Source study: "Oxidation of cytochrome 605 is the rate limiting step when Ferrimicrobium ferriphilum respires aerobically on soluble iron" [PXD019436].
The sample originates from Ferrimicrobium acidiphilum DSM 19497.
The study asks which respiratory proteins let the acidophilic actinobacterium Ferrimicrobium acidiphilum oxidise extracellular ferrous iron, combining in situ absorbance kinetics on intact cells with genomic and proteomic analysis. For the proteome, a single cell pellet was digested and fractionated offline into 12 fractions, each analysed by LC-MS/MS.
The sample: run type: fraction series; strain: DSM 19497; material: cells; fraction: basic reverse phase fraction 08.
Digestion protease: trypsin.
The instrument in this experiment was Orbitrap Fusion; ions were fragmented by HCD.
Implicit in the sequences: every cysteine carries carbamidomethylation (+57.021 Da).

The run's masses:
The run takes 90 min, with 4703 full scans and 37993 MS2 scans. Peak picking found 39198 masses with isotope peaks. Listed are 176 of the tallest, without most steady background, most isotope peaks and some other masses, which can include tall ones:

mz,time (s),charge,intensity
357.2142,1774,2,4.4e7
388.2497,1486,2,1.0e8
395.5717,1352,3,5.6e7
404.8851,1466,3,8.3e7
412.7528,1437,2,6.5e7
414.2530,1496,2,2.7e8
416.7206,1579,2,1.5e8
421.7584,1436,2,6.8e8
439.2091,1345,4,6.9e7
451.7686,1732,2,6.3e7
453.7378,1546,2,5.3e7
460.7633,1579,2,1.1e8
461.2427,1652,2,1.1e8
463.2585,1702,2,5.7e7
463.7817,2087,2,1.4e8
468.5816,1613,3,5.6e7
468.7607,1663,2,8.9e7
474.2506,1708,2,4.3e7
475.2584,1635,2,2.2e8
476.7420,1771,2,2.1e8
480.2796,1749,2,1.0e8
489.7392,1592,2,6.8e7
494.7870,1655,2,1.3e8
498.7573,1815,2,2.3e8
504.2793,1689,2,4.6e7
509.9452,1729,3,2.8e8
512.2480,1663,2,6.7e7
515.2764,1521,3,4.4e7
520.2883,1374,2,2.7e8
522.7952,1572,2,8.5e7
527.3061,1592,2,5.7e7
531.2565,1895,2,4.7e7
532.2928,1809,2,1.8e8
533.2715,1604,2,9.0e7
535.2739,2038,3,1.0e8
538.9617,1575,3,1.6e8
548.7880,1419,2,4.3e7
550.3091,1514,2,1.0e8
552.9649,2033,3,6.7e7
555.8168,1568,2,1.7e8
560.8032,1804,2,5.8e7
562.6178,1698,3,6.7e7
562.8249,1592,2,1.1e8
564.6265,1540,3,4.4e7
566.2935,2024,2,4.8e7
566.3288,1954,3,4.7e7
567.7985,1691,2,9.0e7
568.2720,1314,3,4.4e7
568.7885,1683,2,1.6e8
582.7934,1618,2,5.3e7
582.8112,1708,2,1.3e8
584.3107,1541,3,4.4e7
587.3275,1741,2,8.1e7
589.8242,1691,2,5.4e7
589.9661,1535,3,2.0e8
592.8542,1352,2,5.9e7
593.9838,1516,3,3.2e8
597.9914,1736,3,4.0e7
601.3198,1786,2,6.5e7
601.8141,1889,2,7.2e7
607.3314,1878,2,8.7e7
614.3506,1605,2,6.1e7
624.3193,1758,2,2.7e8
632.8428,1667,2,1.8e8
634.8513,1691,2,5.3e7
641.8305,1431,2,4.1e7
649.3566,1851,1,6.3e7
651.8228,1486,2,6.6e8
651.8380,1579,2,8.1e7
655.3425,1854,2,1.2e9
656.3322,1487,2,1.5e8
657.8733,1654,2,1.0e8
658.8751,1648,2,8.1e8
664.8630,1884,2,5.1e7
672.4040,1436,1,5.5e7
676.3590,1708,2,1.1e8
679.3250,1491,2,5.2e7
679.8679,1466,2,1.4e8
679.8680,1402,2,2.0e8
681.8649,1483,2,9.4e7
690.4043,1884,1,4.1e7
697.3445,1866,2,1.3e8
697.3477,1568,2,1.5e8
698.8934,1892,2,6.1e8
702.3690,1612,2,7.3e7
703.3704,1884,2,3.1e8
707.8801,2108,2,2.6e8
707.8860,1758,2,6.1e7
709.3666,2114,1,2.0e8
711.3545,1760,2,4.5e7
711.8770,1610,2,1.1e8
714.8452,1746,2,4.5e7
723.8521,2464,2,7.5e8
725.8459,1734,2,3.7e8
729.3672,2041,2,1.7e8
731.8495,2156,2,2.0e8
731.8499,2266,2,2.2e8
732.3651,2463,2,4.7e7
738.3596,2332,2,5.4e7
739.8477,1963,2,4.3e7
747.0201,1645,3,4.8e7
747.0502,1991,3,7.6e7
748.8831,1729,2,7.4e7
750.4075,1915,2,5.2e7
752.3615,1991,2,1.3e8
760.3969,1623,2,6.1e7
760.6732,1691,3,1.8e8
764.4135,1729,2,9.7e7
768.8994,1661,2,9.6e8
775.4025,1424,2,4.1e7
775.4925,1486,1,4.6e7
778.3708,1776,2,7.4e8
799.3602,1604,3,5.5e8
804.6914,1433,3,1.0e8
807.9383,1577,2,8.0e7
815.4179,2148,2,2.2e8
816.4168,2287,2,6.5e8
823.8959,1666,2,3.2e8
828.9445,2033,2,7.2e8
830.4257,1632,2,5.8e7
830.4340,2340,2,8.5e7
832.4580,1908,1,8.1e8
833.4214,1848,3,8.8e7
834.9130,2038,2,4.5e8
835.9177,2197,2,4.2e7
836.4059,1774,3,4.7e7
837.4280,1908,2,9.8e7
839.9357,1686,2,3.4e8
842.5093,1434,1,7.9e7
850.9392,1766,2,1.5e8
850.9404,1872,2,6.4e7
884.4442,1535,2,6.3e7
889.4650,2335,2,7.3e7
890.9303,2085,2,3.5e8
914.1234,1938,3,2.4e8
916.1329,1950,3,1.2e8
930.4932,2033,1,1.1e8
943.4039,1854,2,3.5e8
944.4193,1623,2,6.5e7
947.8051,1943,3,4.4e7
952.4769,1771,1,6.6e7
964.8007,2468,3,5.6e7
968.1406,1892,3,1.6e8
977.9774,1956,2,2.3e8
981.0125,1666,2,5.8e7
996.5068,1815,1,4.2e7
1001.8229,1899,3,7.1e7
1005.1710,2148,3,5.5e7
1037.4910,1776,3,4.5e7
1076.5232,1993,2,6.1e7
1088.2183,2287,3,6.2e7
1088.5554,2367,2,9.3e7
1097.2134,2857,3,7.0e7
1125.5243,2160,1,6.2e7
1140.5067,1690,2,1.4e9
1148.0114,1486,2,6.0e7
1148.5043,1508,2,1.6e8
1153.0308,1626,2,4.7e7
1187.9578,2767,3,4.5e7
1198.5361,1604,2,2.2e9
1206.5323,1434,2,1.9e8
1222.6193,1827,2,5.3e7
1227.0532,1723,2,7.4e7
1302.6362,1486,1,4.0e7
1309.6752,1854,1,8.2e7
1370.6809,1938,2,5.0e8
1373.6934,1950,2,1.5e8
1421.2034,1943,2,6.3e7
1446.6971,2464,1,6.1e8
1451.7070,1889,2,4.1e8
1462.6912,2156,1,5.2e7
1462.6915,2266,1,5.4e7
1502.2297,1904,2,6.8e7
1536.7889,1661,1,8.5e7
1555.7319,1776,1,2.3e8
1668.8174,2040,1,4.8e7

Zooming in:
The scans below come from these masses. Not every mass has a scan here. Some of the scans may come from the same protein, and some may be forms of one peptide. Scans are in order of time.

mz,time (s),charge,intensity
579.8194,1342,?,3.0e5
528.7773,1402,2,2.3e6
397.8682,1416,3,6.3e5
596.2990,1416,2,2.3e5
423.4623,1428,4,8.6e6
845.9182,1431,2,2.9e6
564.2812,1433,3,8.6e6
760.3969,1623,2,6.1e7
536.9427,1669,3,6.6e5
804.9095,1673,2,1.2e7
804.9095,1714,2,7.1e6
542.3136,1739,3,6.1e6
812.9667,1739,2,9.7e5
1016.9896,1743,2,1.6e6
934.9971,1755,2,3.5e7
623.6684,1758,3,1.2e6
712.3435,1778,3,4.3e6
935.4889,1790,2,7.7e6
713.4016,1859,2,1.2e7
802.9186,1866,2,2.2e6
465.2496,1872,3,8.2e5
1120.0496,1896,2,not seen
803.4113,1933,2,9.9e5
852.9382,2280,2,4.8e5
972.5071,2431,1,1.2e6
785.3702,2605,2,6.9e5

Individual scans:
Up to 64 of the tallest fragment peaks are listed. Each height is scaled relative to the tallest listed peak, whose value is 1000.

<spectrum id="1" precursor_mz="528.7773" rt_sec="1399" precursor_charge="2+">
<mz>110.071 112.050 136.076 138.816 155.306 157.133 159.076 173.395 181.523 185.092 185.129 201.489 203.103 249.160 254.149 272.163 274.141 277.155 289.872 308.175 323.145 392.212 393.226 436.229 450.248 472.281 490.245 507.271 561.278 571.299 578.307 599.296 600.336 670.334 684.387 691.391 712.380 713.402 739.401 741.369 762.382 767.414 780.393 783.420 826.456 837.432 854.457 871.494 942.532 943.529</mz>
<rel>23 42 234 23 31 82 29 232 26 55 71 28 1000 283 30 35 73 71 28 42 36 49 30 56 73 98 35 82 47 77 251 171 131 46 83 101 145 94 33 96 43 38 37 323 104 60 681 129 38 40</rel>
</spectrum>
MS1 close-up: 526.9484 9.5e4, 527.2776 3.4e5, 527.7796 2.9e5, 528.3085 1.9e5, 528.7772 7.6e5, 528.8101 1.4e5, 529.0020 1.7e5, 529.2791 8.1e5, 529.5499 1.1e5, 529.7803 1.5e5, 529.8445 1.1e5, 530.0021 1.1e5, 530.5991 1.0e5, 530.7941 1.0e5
What each peak is: 203.103 (y2 +PS); 274.141 (y3 +A); 277.155 (b2 +YL); 599.296 (b5 +QGH); 712.380 (b6 +I); 783.420 (b7 +A); 392.212 (b7++); 854.457 (b8 +A); 185.092 (y2-H2O); 837.432 (b8-NH3); 249.160 (a2); 571.299 (a5); 684.387 (a6); 826.456 (a8); 157.133 (int IA-CO); 185.129 (int IA); 308.175 (int GHI); 323.145 (int QGH); 393.226 (int HIAA); 436.229 (int LQGH); 110.071 (imm H); 136.076 (imm Y)
Candidate peptides:
  YLQGHIAAPS	99%

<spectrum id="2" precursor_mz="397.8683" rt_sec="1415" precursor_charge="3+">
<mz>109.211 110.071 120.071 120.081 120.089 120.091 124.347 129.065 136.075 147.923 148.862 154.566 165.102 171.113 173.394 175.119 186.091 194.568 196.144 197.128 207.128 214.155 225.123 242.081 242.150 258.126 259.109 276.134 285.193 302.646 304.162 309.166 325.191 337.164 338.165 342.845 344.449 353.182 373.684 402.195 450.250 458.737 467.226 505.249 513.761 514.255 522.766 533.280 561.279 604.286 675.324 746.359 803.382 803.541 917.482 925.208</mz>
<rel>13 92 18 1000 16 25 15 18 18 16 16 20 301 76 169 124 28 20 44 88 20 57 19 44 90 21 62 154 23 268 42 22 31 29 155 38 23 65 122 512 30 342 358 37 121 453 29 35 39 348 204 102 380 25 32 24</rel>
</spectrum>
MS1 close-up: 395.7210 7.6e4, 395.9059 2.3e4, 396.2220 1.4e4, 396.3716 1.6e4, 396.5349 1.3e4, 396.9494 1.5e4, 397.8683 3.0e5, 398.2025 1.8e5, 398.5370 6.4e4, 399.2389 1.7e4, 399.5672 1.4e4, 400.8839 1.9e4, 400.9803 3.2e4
What each peak is: 175.119 (y1 +R); 304.162 (y2 +E); 467.226 (y3 +Y); 604.286 (y4 +H); 302.646 (y4++); 675.324 (y5 +A); 338.165 (y5++); 746.359 (y6 +A); 373.684 (y6++); 803.382 (y7 +G); 402.195 (y7++); 458.737 (y8++ +L); 522.766 (y9++ +Q); 276.134 (b2 +FQ); 513.761 (y9-H2O++); 514.255 (y9-NH3++); 258.126 (b2-H2O); 259.109 (b2-NH3); 129.065 (int GA); 171.113 (int LG); 214.155 (int QL-CO); 242.150 (int QL); 337.164 (int GAAH); 110.071 (imm H); 120.081 (imm F); 136.075 (imm Y)
Candidate peptides:
  FQLGAAHYER	99%

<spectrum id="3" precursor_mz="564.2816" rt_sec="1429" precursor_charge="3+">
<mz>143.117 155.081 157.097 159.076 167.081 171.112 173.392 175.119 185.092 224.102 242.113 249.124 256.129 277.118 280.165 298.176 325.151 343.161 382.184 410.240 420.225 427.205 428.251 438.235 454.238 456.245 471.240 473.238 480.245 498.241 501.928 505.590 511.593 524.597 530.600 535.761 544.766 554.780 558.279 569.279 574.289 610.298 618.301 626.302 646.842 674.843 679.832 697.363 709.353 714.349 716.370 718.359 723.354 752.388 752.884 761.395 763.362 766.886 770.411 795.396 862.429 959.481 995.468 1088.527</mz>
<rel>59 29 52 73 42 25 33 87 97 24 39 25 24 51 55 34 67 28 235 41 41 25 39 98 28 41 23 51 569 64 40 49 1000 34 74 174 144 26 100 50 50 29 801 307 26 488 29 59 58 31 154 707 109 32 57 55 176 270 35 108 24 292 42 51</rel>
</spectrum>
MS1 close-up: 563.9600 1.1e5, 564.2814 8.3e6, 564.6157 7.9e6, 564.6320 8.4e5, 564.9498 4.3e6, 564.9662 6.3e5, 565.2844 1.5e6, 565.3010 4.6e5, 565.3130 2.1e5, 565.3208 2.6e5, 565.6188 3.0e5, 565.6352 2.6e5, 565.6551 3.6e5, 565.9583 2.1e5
What each peak is: 175.119 (y1 +R); 427.205 (y3 +HD); 498.241 (y4 +A); 569.279 (y5 +A); 626.302 (y6 +G); 763.362 (y7 +H); 382.184 (y7++); 862.429 (y8 +V); 959.481 (y9 +P); 480.245 (y9++); 1088.527 (y10 +E); 544.766 (y10++); 618.301 (y11++ +F); 674.843 (y12++ +L); 718.359 (y13++ +S); 766.886 (y14++ +P); 511.593 (y14+++); 795.396 (y15++ +G); 530.600 (y15+++); 159.076 (b2 +TG); 256.129 (b3 +P); 343.161 (b4 +S); 456.245 (b5 +L); 471.240 (y9-H2O++); 535.761 (y10-H2O++); 709.353 (y13-H2O++); 325.151 (b4-H2O); 438.235 (b5-H2O); 714.349 (b7-H2O); 428.251 (a5); 558.279 (p-H2O+++); 155.081 (int GP); 157.097 (int PS-CO); 167.081 (int PS-H2O); 185.092 (int PS); 224.102 (int GPS-H2O); 242.113 (int GPS); 249.124 (int FE-CO); 277.118 (int FE); 280.165 (int PSL-H2O); 298.176 (int PSL); 473.238 (int FEPV); 574.289 (int PSLFE)
Candidate peptides:
  TGPSLFEPVHGAAHDR	99%

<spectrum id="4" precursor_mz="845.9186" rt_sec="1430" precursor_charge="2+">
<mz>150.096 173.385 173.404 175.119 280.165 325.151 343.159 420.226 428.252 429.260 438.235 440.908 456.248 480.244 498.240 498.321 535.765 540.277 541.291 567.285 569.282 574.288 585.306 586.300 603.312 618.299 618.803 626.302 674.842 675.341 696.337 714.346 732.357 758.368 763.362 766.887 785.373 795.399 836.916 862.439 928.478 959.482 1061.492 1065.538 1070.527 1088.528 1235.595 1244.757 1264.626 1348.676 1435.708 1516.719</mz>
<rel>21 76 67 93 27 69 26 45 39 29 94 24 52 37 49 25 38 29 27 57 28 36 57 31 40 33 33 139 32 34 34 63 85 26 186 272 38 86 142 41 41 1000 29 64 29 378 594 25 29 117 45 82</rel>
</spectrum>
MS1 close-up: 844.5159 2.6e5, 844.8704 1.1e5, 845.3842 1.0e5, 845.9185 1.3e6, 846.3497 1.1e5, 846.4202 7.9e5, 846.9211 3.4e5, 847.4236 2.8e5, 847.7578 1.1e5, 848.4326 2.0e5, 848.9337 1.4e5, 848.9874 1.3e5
Same neutral mass as scan 3, at another charge and at about the same time. Shared peaks include scan 3's y8, y9, y9++, y10, y11++, y12++, y14++ and y15++.
What each peak is: 175.119 (y1 +R); 498.240 (y4 +AHD); 569.282 (y5 +A); 626.302 (y6 +G); 763.362 (y7 +H); 862.439 (y8 +V); 959.482 (y9 +P); 480.244 (y9++); 1088.528 (y10 +E); 1235.595 (y11 +F); 618.299 (y11++); 1348.676 (y12 +L); 674.842 (y12++); 1435.708 (y13 +S); 766.887 (y14++ +P); 795.399 (y15++ +G); 343.159 (b4); 456.248 (b5 +L); 603.312 (b6 +F); 732.357 (b7 +E); 928.478 (b9 +PV); 1065.538 (b10 +H); 1264.626 (b13 +GAA); 1516.719 (b15 +HD); 1070.527 (y10-H2O); 535.765 (y10-H2O++); 758.368 (y14-NH3++); 325.151 (b4-H2O); 438.235 (b5-H2O); 585.306 (b6-H2O); 714.346 (b7-H2O); 428.252 (a5); 836.916 (p-H2O++); 574.288 (int PSLFE); 618.803 (y11++ isotope); 675.341 (y12++ isotope)
Candidate peptides:
  TGPSLFEPVHGAAHDR	99%

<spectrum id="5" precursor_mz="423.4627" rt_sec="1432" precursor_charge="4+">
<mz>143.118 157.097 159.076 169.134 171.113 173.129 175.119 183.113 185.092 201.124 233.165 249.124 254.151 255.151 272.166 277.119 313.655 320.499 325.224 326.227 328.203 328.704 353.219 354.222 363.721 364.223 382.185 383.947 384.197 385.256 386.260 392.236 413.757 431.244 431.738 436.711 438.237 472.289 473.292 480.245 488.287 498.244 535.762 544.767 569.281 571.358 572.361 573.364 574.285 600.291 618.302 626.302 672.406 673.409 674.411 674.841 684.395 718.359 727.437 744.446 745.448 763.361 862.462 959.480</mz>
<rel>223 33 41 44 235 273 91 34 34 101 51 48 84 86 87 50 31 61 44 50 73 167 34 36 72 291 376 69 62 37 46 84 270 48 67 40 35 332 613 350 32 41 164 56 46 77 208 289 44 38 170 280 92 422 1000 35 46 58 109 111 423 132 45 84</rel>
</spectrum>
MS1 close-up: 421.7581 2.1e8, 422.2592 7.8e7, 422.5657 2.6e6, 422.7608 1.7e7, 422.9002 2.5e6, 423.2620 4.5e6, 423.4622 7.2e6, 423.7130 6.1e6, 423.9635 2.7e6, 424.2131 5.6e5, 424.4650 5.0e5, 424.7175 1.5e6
The same neutral mass as scan 4, in a different charge state and at about the same time. The peaks in common include scan 4's y4, y5, y6, y7, y9, y9++, y11++ and y12++.
What each peak is: 175.119 (y1 +R); 498.244 (y4 +AHD); 569.281 (y5 +A); 626.302 (y6 +G); 313.655 (y6++); 763.361 (y7 +H); 382.185 (y7++); 959.480 (y9 +PV); 480.245 (y9++); 320.499 (y9+++); 544.767 (y10++ +E); 618.302 (y11++ +F); 674.841 (y12++ +L); 718.359 (y13++ +S); 383.947 (y14++++ +P); 159.076 (b2 +TG); 535.762 (y10-H2O++); 438.237 (b5-H2O); 574.285 (int PSLFE); 384.197 (y14++++ isotope)
Candidate peptides:
  TGPSLFEPVHGAAHDR	99%

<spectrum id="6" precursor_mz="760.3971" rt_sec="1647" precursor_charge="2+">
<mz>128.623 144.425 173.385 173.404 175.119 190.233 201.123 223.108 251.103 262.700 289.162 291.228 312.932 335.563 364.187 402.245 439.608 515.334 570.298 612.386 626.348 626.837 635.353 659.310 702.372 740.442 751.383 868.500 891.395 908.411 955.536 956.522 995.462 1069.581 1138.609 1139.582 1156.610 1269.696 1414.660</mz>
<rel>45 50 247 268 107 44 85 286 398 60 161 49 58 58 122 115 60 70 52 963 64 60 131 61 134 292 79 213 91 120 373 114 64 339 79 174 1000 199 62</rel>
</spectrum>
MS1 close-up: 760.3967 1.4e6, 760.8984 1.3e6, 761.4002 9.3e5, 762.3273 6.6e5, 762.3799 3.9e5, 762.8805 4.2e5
What each peak is: 175.119 (y1 +R); 289.162 (y2 +N); 402.245 (y3 +L); 515.334 (y4 +L); 612.386 (y5 +P); 740.442 (y6 +Q); 868.500 (y7 +Q); 955.536 (y8 +S); 1069.581 (y9 +N); 1156.610 (y10 +S); 1269.696 (y11 +I); 635.353 (y11++); 251.103 (b2 +SY); 364.187 (b3 +I); 908.411 (b8); 1138.609 (y10-H2O); 1139.582 (y10-NH3); 570.298 (y10-NH3++); 626.348 (y11-H2O++); 626.837 (y11-NH3++); 891.395 (b8-NH3); 223.108 (a2); 751.383 (p-H2O++); 201.123 (int IS)
Candidate peptides:
  SYISNSQQPLLNR	99%

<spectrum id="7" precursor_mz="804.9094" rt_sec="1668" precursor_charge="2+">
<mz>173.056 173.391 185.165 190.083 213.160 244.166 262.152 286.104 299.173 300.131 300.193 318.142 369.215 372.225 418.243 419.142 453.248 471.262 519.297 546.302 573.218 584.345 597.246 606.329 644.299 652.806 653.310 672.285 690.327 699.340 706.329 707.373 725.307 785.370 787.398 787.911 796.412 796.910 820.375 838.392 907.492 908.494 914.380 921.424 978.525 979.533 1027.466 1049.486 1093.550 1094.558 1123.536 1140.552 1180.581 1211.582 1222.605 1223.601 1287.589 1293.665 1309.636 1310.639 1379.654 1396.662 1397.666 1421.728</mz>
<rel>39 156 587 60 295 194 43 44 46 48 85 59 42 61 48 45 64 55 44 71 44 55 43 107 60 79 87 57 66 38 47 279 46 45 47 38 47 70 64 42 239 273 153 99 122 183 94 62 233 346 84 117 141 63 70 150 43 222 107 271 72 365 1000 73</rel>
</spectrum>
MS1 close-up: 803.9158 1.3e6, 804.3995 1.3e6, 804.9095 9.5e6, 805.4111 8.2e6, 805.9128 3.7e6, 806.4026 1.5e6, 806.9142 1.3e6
What each peak is: 244.166 (y2 +PK); 372.225 (y3 +Q); 519.297 (y4 +F); 606.329 (y5 +S); 707.373 (y6 +T); 907.492 (y8 +TV); 978.525 (y9 +A); 1093.550 (y10 +D); 1222.605 (y11 +Q[Deamidated]); 1309.636 (y12 +S); 1396.662 (y13 +S); 213.160 (b2 +VI); 300.193 (b3 +S); 690.327 (y13-NH3++); 369.215 (b4-H2O); 785.370 (b8-H2O); 185.165 (a2); 419.142 (int SSQ[Deamidated]D); 908.494 (y8 isotope)
Candidate peptides:
  VISSQ[Deamidated]DATVTSFQPK	98%

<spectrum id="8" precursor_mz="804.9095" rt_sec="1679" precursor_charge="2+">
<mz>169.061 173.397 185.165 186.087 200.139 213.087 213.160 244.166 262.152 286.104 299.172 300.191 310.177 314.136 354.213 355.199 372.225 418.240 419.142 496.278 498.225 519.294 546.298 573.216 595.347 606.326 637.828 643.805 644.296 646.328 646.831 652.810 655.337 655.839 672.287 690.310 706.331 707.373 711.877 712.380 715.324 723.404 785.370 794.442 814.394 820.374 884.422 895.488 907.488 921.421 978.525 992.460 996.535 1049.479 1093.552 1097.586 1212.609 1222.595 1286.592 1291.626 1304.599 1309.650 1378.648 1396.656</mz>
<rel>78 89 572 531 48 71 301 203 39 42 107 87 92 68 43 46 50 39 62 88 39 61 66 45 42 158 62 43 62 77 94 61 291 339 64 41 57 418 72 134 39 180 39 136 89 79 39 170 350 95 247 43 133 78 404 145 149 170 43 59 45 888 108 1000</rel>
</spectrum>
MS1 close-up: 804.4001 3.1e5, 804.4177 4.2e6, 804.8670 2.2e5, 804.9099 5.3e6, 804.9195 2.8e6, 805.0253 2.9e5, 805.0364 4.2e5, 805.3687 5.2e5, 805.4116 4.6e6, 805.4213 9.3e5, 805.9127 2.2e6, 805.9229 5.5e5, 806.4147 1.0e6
Same precursor as scan 7 and at about the same time. The peaks in common include scan 7's y4, y5, y6, y8, y9, y10, y11 and y13.
What each peak is: 244.166 (y2 +PK); 372.225 (y3 +Q); 519.294 (y4 +F); 606.326 (y5 +S); 707.373 (y6 +T); 907.488 (y8 +TV); 978.525 (y9 +A); 1093.552 (y10 +D); 1222.595 (y11 +Q[Deamidated]); 1396.656 (y13 +SS); 213.160 (b2 +VI); 300.191 (b3 +S); 354.213 (y3-H2O); 355.199 (y3-NH3); 1291.626 (y12-H2O); 1378.648 (y13-H2O); 785.370 (b8-H2O); 185.165 (a2); 419.142 (int SSQ[Deamidated]D)
Candidate peptides:
  VISSQ[Deamidated]DATVTSFQPK	99%

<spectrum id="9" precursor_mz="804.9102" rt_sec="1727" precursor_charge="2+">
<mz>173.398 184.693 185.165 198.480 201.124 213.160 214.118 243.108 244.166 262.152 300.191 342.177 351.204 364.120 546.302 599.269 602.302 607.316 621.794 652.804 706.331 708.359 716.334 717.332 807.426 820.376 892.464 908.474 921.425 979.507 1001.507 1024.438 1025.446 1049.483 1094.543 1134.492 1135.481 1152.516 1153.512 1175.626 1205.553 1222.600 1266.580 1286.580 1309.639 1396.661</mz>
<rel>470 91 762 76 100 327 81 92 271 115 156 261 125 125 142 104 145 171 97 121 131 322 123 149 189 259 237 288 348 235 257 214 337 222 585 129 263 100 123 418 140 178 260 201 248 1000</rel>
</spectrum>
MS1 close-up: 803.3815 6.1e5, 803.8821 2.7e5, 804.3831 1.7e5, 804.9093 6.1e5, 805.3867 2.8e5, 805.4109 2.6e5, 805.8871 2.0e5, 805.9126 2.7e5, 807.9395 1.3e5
Same precursor as scan 8. A modification may sit on another residue here, which would move the fragments between the two sites. The peaks in common include that scan's b2, b3, y2, y11 and y13.
What each peak is: 244.166 (y2 +PK); 607.316 (y5 +SFQ[Deamidated]); 708.359 (y6 +T); 807.426 (y7 +V); 908.474 (y8 +T); 979.507 (y9 +A); 1094.543 (y10 +D); 1222.600 (y11 +Q); 1309.639 (y12 +S); 1396.661 (y13 +S); 213.160 (b2 +VI); 300.191 (b3 +S); 1205.553 (y11-NH3); 185.165 (a2); 201.124 (int IS)
Candidate peptides:
  VISSQDATVTSFQ[Deamidated]PK	95%

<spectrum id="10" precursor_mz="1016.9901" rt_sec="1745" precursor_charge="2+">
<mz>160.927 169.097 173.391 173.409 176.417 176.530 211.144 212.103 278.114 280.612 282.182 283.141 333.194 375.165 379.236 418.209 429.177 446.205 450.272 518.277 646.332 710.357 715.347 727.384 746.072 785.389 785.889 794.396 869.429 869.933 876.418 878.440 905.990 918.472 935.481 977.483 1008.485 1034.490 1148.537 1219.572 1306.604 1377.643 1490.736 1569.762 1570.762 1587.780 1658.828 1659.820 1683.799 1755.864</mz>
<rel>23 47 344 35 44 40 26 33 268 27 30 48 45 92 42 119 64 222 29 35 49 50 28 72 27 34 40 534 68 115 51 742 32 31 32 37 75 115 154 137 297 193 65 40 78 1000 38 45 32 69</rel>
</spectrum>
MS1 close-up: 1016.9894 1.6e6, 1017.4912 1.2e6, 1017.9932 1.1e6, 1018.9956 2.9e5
What each peak is: 333.194 (y2 +WK); 518.277 (y4 +NA); 646.332 (y5 +Q); 876.418 (y7 +TE); 977.483 (y8 +T); 1034.490 (y9 +G); 1148.537 (y10 +N); 1219.572 (y11 +A); 1306.604 (y12 +S); 1377.643 (y13 +A); 1490.736 (y14 +L); 1587.780 (y15 +P); 794.396 (y15++); 1658.828 (y16 +A); 1755.864 (y17 +P); 878.440 (y17++); 278.114 (b2 +YN); 375.165 (b3 +P); 446.205 (b4 +A); 727.384 (b7 +PLA); 1569.762 (y15-H2O); 1570.762 (y15-NH3); 785.389 (y15-H2O++); 785.889 (y15-NH3++); 869.429 (y17-H2O++); 869.933 (y17-NH3++); 429.177 (b4-NH3); 710.357 (b7-NH3); 418.209 (a4); 1008.485 (p-NH3++); 169.097 (int PA); 211.144 (int PL); 212.103 (int NP); 282.182 (int APL); 283.141 (int NPA); 379.236 (int PAPL); 450.272 (int PAPLA); 1659.820 (y16 isotope)
Candidate peptides:
  YNPAPLASANGTTEQNAWK	99%

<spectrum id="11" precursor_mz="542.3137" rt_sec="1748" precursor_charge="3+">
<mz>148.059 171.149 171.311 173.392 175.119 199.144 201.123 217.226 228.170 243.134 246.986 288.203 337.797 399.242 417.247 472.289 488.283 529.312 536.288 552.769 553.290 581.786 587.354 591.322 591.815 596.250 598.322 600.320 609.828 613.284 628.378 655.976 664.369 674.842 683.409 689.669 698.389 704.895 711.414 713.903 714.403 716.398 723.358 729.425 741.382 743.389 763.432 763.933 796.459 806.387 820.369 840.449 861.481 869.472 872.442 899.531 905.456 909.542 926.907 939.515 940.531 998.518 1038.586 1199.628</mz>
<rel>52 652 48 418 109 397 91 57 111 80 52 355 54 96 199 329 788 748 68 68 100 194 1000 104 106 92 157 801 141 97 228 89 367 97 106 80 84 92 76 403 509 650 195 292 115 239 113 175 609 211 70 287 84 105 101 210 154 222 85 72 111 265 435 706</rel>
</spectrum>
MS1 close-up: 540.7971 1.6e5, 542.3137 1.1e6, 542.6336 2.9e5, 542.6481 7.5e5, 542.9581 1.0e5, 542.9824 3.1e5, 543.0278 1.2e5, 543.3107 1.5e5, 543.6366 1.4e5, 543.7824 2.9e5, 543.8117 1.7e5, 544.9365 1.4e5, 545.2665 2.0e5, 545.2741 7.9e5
What each peak is: 175.119 (y1 +R); 288.203 (y2 +L); 417.247 (y3 +E); 488.283 (y4 +A); 587.354 (y5 +V); 716.398 (y6 +E); 1199.628 (y11); 600.320 (y11++); 664.369 (y12++ +K); 713.903 (y13++ +V); 763.432 (y14++ +V); 199.144 (b2 +VV); 796.459 (b8); 909.542 (b9 +L); 1038.586 (b10 +E); 399.242 (y3-H2O); 698.389 (y6-H2O); 591.322 (y11-H2O++); 704.895 (y13-H2O++); 171.149 (a2); 228.170 (int VK); 243.134 (int LE); 613.284 (int PGTDLE); 714.403 (y13++ isotope); 763.933 (y14++ isotope)
Candidate peptides:
  VVVKPGTDLEVAELR	99%

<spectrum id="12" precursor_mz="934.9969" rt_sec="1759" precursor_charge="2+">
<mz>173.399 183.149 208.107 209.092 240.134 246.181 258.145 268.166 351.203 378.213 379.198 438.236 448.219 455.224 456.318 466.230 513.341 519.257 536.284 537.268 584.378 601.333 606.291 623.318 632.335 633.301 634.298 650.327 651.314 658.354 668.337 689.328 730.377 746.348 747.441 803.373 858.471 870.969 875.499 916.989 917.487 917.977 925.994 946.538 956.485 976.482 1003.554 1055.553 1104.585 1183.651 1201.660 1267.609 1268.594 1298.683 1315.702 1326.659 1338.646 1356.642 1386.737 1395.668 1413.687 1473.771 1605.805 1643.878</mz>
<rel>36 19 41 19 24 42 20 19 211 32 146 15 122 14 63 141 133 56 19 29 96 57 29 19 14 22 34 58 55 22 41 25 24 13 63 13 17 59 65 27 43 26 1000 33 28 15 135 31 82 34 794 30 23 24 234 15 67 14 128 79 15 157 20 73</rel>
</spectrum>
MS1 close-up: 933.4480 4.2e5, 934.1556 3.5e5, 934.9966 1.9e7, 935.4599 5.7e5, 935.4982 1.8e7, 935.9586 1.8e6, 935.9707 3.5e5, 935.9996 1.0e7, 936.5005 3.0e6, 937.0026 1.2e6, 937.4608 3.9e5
What each peak is: 246.181 (y2 +VK); 456.318 (y4 +PI); 513.341 (y5 +G); 584.378 (y6 +A); 747.441 (y7 +Y); 875.499 (y8 +Q); 946.538 (y9 +A); 1003.554 (y10 +G); 1201.660 (y12 +PT); 601.333 (y12++); 1315.702 (y13 +N); 658.354 (y13++); 1386.737 (y14 +A); 1473.771 (y15 +S); 1643.878 (y17 +GL); 870.969 (y18++ +P); 668.337 (b7); 1413.687 (b15); 858.471 (y8-NH3); 1183.651 (y12-H2O); 1298.683 (y13-NH3); 208.107 (b2-H2O); 209.092 (b2-NH3); 378.213 (b4-H2O); 379.198 (b4-NH3); 466.230 (b5-NH3); 536.284 (b6-H2O); 537.268 (b6-NH3); 650.327 (b7-H2O); 651.314 (b7-NH3); 976.482 (b11-H2O); 1267.609 (b13-H2O); 1268.594 (b13-NH3); 1338.646 (b14-H2O); 1395.668 (b15-H2O); 1605.805 (b17-H2O); 925.994 (p-H2O++); 240.134 (int GLS-H2O); 258.145 (int GLS); 268.166 (int PGL); 455.224 (int PTGAQ)
Candidate peptides:
  QPGLSANPTGAQYAGPIVK	99%

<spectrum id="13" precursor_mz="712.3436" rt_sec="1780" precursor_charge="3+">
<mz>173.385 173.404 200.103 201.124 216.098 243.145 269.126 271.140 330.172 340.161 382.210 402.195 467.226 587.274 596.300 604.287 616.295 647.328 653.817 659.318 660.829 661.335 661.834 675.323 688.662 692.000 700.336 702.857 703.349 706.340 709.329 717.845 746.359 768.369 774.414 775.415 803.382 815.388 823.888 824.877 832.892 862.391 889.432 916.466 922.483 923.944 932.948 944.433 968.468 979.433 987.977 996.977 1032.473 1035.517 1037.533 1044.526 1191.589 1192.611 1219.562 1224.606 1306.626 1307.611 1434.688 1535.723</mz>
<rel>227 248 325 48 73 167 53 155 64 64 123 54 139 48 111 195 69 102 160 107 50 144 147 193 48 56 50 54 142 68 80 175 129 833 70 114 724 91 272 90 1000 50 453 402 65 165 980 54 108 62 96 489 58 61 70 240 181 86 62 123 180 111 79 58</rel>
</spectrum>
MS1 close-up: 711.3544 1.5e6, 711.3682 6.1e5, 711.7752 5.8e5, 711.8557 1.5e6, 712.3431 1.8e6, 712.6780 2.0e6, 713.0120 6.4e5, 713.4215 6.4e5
Compared with scan 2, the neutral mass is about 943.43 Da heavier. The peaks in common include scan 2's y3, y4, y5, y6, y7 and y7++. Moved by the same mass: that scan's b2 to 1219.562 (b12 here).
What each peak is: 467.226 (y3 +YER); 604.287 (y4 +H); 675.323 (y5 +A); 746.359 (y6 +A); 803.382 (y7 +G); 402.195 (y7++); 916.466 (y8 +L); 1044.526 (y9 +Q); 1191.589 (y10 +F); 596.300 (y10++); 1306.626 (y11 +D); 653.817 (y11++); 1434.688 (y12 +Q); 717.845 (y12++); 1535.723 (y13 +T); 768.369 (y13++); 832.892 (y14++ +E); 889.432 (y15++ +L); 932.948 (y16++ +S); 968.468 (y17++ +A); 996.977 (y18++ +G); 688.662 (y19+++ +A); 200.103 (b3 +AAG); 271.140 (b4 +A); 944.433 (b10); 1219.562 (b12 +FQ); 709.329 (y12-NH3++); 823.888 (y14-H2O++); 923.944 (y16-H2O++); 987.977 (y18-H2O++); 340.161 (b5-H2O); 243.145 (a4); 706.340 (p-H2O+++); 201.124 (int SL); 216.098 (int GAS)
Candidate peptides:
  AAGASLETQDFQLGAAHYER	99%

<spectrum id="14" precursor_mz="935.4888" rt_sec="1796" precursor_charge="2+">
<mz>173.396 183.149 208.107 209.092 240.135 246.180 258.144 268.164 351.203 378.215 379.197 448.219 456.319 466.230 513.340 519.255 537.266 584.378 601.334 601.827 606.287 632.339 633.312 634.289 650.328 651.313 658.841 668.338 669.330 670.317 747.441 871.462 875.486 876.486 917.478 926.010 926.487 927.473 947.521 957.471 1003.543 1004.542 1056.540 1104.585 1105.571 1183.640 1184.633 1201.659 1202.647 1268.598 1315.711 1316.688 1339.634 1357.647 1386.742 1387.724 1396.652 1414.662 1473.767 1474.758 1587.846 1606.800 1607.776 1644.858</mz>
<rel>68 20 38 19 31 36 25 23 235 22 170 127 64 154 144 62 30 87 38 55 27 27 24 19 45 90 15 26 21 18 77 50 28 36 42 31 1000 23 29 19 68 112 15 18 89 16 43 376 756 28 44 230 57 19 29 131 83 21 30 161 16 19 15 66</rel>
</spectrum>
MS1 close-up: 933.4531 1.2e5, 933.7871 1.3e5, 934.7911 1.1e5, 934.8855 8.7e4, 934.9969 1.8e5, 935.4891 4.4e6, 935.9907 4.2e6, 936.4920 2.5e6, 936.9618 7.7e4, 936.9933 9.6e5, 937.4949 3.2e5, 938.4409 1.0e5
Relative to scan 12, this peptide measures about 0.98 Da heavier. The peaks in common include scan 12's b7, y2, y4, y5, y6 and y7. Shifted by that mass: scan 12's b15 to 1414.662, y8 to 876.486, y9 to 947.521, y10 to 1004.542, y12 to 1202.647.
What each peak is: 246.180 (y2 +VK); 456.319 (y4 +PI); 513.340 (y5 +G); 584.378 (y6 +A); 747.441 (y7 +Y); 876.486 (y8 +Q[Deamidated]); 947.521 (y9 +A); 1004.542 (y10 +G); 1202.647 (y12 +PT); 601.827 (y12++); 1316.688 (y13 +N); 658.841 (y13++); 1387.724 (y14 +A); 1474.758 (y15 +S); 1587.846 (y16 +L); 1644.858 (y17 +G); 871.462 (y18++ +P); 668.338 (b7); 1357.647 (b14); 1414.662 (b15 +G); 1184.633 (y12-H2O); 208.107 (b2-H2O); 209.092 (b2-NH3); 378.215 (b4-H2O); 379.197 (b4-NH3); 466.230 (b5-NH3); 537.266 (b6-NH3); 650.328 (b7-H2O); 651.313 (b7-NH3); 1268.598 (b13-H2O); 1339.634 (b14-H2O); 1396.652 (b15-H2O); 1606.800 (b17-H2O); 1607.776 (b17-NH3); 926.487 (p-H2O++); 240.135 (int GLS-H2O); 258.144 (int GLS); 268.164 (int PGL)
Candidate peptides:
  QPGLSANPTGAQ[Deamidated]YAGPIVK	99%

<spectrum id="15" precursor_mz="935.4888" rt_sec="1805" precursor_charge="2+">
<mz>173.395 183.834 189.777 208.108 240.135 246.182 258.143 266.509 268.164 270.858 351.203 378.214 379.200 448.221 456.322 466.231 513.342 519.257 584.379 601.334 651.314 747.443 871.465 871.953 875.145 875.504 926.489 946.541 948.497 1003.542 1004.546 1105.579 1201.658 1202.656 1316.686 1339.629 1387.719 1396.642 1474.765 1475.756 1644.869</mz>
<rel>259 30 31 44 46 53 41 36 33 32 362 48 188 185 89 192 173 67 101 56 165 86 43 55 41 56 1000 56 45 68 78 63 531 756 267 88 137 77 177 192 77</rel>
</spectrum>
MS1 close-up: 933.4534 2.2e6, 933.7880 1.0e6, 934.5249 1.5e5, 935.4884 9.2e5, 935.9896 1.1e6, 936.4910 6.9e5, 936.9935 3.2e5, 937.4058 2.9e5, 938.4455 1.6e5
Same precursor as scan 14 and at about the same time. A modification may sit on another residue here, which would move the fragments between the two sites. Recurring here: scan 14's y5, y6, y7, y13, y14, y15, y17 and y18++.
What each peak is: 246.182 (y2 +VK); 456.322 (y4 +PI); 513.342 (y5 +G); 584.379 (y6 +A); 747.443 (y7 +Y); 875.504 (y8 +Q); 946.541 (y9 +A); 1201.658 (y12 +PTG); 601.334 (y12++); 1316.686 (y13 +N[Deamidated]); 1387.719 (y14 +A); 1474.765 (y15 +S); 1644.869 (y17 +GL); 871.465 (y18++ +P); 208.108 (b2-H2O); 378.214 (b4-H2O); 379.200 (b4-NH3); 466.231 (b5-NH3); 651.314 (b7-H2O); 1339.629 (b14-H2O); 1396.642 (b15-H2O); 926.489 (p-H2O++); 268.164 (int PGL); 1202.656 (y12 isotope); 1475.756 (y15 isotope)
Candidate peptides:
  QPGLSAN[Deamidated]PTGAQYAGPIVK	90%

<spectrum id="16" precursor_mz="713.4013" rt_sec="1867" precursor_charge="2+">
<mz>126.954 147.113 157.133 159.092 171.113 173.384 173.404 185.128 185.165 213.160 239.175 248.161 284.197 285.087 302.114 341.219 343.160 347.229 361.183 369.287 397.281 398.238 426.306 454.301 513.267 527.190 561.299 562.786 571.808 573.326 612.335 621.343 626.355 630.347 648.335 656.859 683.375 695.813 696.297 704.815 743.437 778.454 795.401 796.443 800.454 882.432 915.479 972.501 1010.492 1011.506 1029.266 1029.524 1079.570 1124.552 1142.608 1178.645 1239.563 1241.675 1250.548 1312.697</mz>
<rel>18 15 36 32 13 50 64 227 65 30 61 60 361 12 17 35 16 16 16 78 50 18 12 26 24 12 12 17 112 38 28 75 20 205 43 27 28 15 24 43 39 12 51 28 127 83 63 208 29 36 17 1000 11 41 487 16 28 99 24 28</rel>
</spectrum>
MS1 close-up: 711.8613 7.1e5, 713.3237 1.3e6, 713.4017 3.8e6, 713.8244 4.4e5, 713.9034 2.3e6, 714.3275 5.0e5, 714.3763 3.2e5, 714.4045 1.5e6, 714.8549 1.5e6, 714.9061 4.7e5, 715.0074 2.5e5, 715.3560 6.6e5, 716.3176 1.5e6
What each peak is: 147.113 (y1 +K); 248.161 (y2 +T); 347.229 (y3 +V); 573.326 (y5 +PE); 630.347 (y6 +G); 743.437 (y7 +I); 800.454 (y8 +G); 915.479 (y9 +D); 972.501 (y10 +G); 1029.524 (y11 +G); 1142.608 (y12 +I); 571.808 (y12++); 1241.675 (y13 +V); 621.343 (y13++); 1312.697 (y14 +A); 656.859 (y14++); 185.128 (b2 +IA); 284.197 (b3 +V); 397.281 (b4 +I); 454.301 (b5 +G); 626.355 (b7 +GD); 683.375 (b8 +G); 1079.570 (b12); 1178.645 (b13 +V); 612.335 (y6-H2O); 1011.506 (y11-H2O); 778.454 (b9-H2O); 157.133 (a2); 369.287 (a4); 426.306 (a5); 171.113 (int AV); 185.165 (int VI-CO); 213.160 (int VI); 341.219 (int AVIG); 343.160 (int IGGD)
Candidate peptides:
  IAVIGGDGIGPEVTK	99%
Probably mixed in: WDNQSFSSLADR, 2+, precursor 713.32. Ions: 302.114 (b2); 361.183 (y3); 561.299 (y5); 648.335 (y6); 795.401 (y7); 882.432 (y8); 1010.492 (y9); 1239.563 (y11)

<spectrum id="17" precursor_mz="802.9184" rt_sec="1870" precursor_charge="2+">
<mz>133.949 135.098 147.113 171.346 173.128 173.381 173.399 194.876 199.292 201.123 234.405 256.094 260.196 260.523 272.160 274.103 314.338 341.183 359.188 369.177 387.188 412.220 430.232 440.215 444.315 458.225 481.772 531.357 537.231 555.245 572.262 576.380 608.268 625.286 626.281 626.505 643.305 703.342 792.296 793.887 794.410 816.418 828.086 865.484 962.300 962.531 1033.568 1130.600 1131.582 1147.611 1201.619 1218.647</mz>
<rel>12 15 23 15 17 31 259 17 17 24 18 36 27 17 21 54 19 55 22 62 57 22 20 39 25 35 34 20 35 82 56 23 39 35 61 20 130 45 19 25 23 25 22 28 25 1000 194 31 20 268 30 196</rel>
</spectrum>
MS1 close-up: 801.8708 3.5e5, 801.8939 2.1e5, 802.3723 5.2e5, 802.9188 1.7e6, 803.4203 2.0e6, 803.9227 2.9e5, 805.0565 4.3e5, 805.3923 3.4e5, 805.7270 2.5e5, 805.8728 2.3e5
What each peak is: 147.113 (y1 +K); 260.196 (y2 +I); 444.315 (y4 +AI); 865.484 (y8); 962.531 (y9 +P); 481.772 (y9++); 1033.568 (y10 +A); 1147.611 (y11 +N); 1218.647 (y12 +A); 274.103 (b3 +AN[Deamidated]S); 387.188 (b4 +L); 458.225 (b5 +A); 572.262 (b6 +N); 643.305 (b7 +A); 1201.619 (y12-NH3); 256.094 (b3-H2O); 369.177 (b4-H2O); 440.215 (b5-H2O); 555.245 (b6-NH3); 626.281 (b7-NH3); 430.232 (a5); 794.410 (p-NH3++); 173.128 (int SL-CO); 201.123 (int SL); 272.160 (int SLA)
Candidate peptides:
  AN[Deamidated]SLANAPGNYSAIIK	95%

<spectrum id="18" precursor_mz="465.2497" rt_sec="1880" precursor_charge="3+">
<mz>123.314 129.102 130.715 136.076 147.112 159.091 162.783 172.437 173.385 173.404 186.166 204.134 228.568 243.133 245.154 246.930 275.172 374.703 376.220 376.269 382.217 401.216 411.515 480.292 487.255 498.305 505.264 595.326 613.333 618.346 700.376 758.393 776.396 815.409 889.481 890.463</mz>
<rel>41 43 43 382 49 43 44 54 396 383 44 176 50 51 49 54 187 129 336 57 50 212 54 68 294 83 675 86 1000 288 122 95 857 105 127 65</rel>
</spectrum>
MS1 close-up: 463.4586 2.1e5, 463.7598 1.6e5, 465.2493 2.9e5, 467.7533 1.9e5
What each peak is: 147.112 (y1 +K); 204.134 (y2 +G); 275.172 (y3 +A); 376.220 (y4 +T); 505.264 (y5 +E); 618.346 (y6 +L); 498.305 (b4); 613.333 (b5 +D); 776.396 (b6 +Y); 889.481 (b7 +L); 129.102 (y1-H2O); 487.255 (y5-H2O); 480.292 (b4-H2O); 595.326 (b5-H2O); 758.393 (b6-H2O); 243.133 (int LE); 136.076 (imm Y)
Candidate peptides:
  ERLVDYLETAGK	99%

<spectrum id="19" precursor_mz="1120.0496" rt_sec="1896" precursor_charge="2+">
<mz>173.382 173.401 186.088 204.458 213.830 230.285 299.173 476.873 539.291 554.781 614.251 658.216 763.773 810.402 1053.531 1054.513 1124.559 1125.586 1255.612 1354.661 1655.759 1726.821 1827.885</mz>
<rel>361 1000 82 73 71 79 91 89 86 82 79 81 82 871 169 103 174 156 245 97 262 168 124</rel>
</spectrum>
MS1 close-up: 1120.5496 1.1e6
What each peak is: 810.402 (y7); 1053.531 (y10 +GSV); 1124.559 (y11 +A); 1255.612 (y12 +M); 1354.661 (y13 +V); 1655.759 (y16 +N[Deamidated]GQ[Deamidated]); 1726.821 (y17 +A); 186.088 (b2 +GQ); 299.173 (b3 +I)
Candidate peptides:
  GQILTAN[Deamidated]GQ[Deamidated]VMAGSVPSTSQYK	90%

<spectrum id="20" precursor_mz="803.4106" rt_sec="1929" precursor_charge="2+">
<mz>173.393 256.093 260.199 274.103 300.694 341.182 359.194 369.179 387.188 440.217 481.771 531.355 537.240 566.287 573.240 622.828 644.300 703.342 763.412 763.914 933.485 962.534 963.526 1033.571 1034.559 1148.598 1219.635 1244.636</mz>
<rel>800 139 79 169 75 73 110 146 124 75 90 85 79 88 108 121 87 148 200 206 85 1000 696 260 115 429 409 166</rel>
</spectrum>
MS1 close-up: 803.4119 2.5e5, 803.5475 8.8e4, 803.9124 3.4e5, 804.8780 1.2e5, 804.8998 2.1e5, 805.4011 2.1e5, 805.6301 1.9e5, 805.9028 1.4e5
Relative to scan 17, this peptide measures about 0.98 Da heavier. Shared peaks include scan 17's b3, b4, y2, y9, y9++ and y10. Shifted by that mass: that scan's b7 to 644.300, y11 to 1148.598, y12 to 1219.635.
What each peak is: 260.199 (y2 +IK); 531.355 (y5 +SAI); 962.534 (y9); 481.771 (y9++); 1033.571 (y10 +A); 1148.598 (y11 +N[Deamidated]); 1219.635 (y12 +A); 274.103 (b3 +AN[Deamidated]S); 387.188 (b4 +L); 644.300 (b7 +AN[Deamidated]A); 566.287 (y11-NH3++); 256.093 (b3-H2O); 369.179 (b4-H2O); 440.217 (b5-H2O); 359.194 (a4)
Candidate peptides:
  AN[Deamidated]SLAN[Deamidated]APGNYSAIIK	90%

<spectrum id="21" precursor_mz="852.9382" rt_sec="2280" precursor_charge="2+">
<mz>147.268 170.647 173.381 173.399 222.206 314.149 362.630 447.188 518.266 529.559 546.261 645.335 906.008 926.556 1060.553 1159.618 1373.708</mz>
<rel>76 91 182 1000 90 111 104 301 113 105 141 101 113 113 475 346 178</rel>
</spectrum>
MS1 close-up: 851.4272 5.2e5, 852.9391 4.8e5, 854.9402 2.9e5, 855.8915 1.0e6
What each peak is: 1060.553 (y9); 1159.618 (y10 +V); 1373.708 (y12 +DV); 447.188 (b4); 546.261 (b5 +V); 645.335 (b6 +V); 314.149 (b3-H2O)
Candidate peptides:
  PSFDVVSEIDIQEVK	90%

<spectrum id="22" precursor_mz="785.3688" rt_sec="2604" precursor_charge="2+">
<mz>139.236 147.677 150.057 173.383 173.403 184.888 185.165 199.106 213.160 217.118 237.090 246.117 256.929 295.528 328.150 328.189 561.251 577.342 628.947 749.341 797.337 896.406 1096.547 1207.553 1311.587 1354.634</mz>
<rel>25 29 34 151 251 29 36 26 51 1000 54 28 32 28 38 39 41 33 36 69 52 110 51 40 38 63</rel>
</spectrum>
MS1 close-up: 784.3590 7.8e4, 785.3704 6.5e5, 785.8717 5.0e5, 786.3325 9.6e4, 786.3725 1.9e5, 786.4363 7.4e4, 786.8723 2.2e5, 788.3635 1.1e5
What each peak is: 217.118 (y2 +PT); 561.251 (y6); 213.160 (b2 +VL); 328.189 (b3 +D); 749.341 (b6 +YEE); 896.406 (b7 +F); 199.106 (y2-H2O); 328.150 (y3-H2O); 185.165 (a2)
Candidate peptides:
  VLDYEEFLSGAEPT	90%

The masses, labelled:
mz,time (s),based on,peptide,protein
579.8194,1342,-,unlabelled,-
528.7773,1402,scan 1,YLQGHIAAPS,pbpA
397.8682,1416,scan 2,FQLGAAHYER,leuB
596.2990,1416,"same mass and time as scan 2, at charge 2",FQLGAAHYER,leuB
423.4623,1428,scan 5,TGPSLFEPVHGAAHDR,leuB
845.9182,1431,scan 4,TGPSLFEPVHGAAHDR,leuB
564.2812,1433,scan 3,TGPSLFEPVHGAAHDR,leuB
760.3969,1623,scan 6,SYISNSQQPLLNR,pbpA
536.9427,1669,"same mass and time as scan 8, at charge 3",VISSQ[Deamidated]DATVTSFQPK,pbpA
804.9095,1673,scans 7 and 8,VISSQ[Deamidated]DATVTSFQPK,pbpA
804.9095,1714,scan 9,VISSQDATVTSFQ[Deamidated]PK,pbpA
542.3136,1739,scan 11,VVVKPGTDLEVAELR,Long-chain-fatty-acid--CoA ligase (A0A0D8FRX7)
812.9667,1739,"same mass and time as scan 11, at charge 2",VVVKPGTDLEVAELR,Long-chain-fatty-acid--CoA ligase (A0A0D8FRX7)
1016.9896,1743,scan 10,YNPAPLASANGTTEQNAWK,pbpA
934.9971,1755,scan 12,QPGLSANPTGAQYAGPIVK,pbpA
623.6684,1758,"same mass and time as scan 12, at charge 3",QPGLSANPTGAQYAGPIVK,pbpA
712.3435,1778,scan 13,AAGASLETQDFQLGAAHYER,leuB
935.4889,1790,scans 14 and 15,QPGLSANPTGAQ[Deamidated]YAGPIVK,pbpA
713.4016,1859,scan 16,IAVIGGDGIGPEVTK,leuB
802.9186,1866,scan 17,AN[Deamidated]SLANAPGNYSAIIK,pbpA
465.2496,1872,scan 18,ERLVDYLETAGK,Long-chain-fatty-acid--CoA ligase (A0A0D8FRX7)
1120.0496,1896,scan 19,GQILTAN[Deamidated]GQ[Deamidated]VMAGSVPSTSQYK,pbpA
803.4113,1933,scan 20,AN[Deamidated]SLAN[Deamidated]APGNYSAIIK,pbpA
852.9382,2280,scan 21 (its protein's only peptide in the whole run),PSFDVVSEIDIQEVK,Nucleotide-binding protein FEAC_04310 (A0A0D8FYQ6) (rests on one peptide)
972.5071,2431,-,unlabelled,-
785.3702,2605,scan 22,VLDYEEFLSGAEPT,Long-chain-fatty-acid--CoA ligase (A0A0D8FRX7)

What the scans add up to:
- Scans 1, 6, 7, 8, 9, 10, 12, 14, 15, 17, 19 and 20: 7 peptides of Penicillin-binding protein A (pbpA, A0A0D8FUB7). These scans cover residues 31-46, 53-74, 108-117, 174-205, 365-379 and 461-479 of its 490 residues.
- Scans 2, 3, 4, 5, 13 and 16: 4 peptides of 3-isopropylmalate dehydrogenase (leuB, A0A0D8FWL2). These scans cover residues 5-19, 27-46 and 266-281 of its 339 residues.
- Scans 11, 18 and 22: 3 peptides of Long-chain-fatty-acid--CoA ligase (FEAC_23600, A0A0D8FRX7). These scans cover residues 160-173, 357-368 and 487-501 of its 557 residues.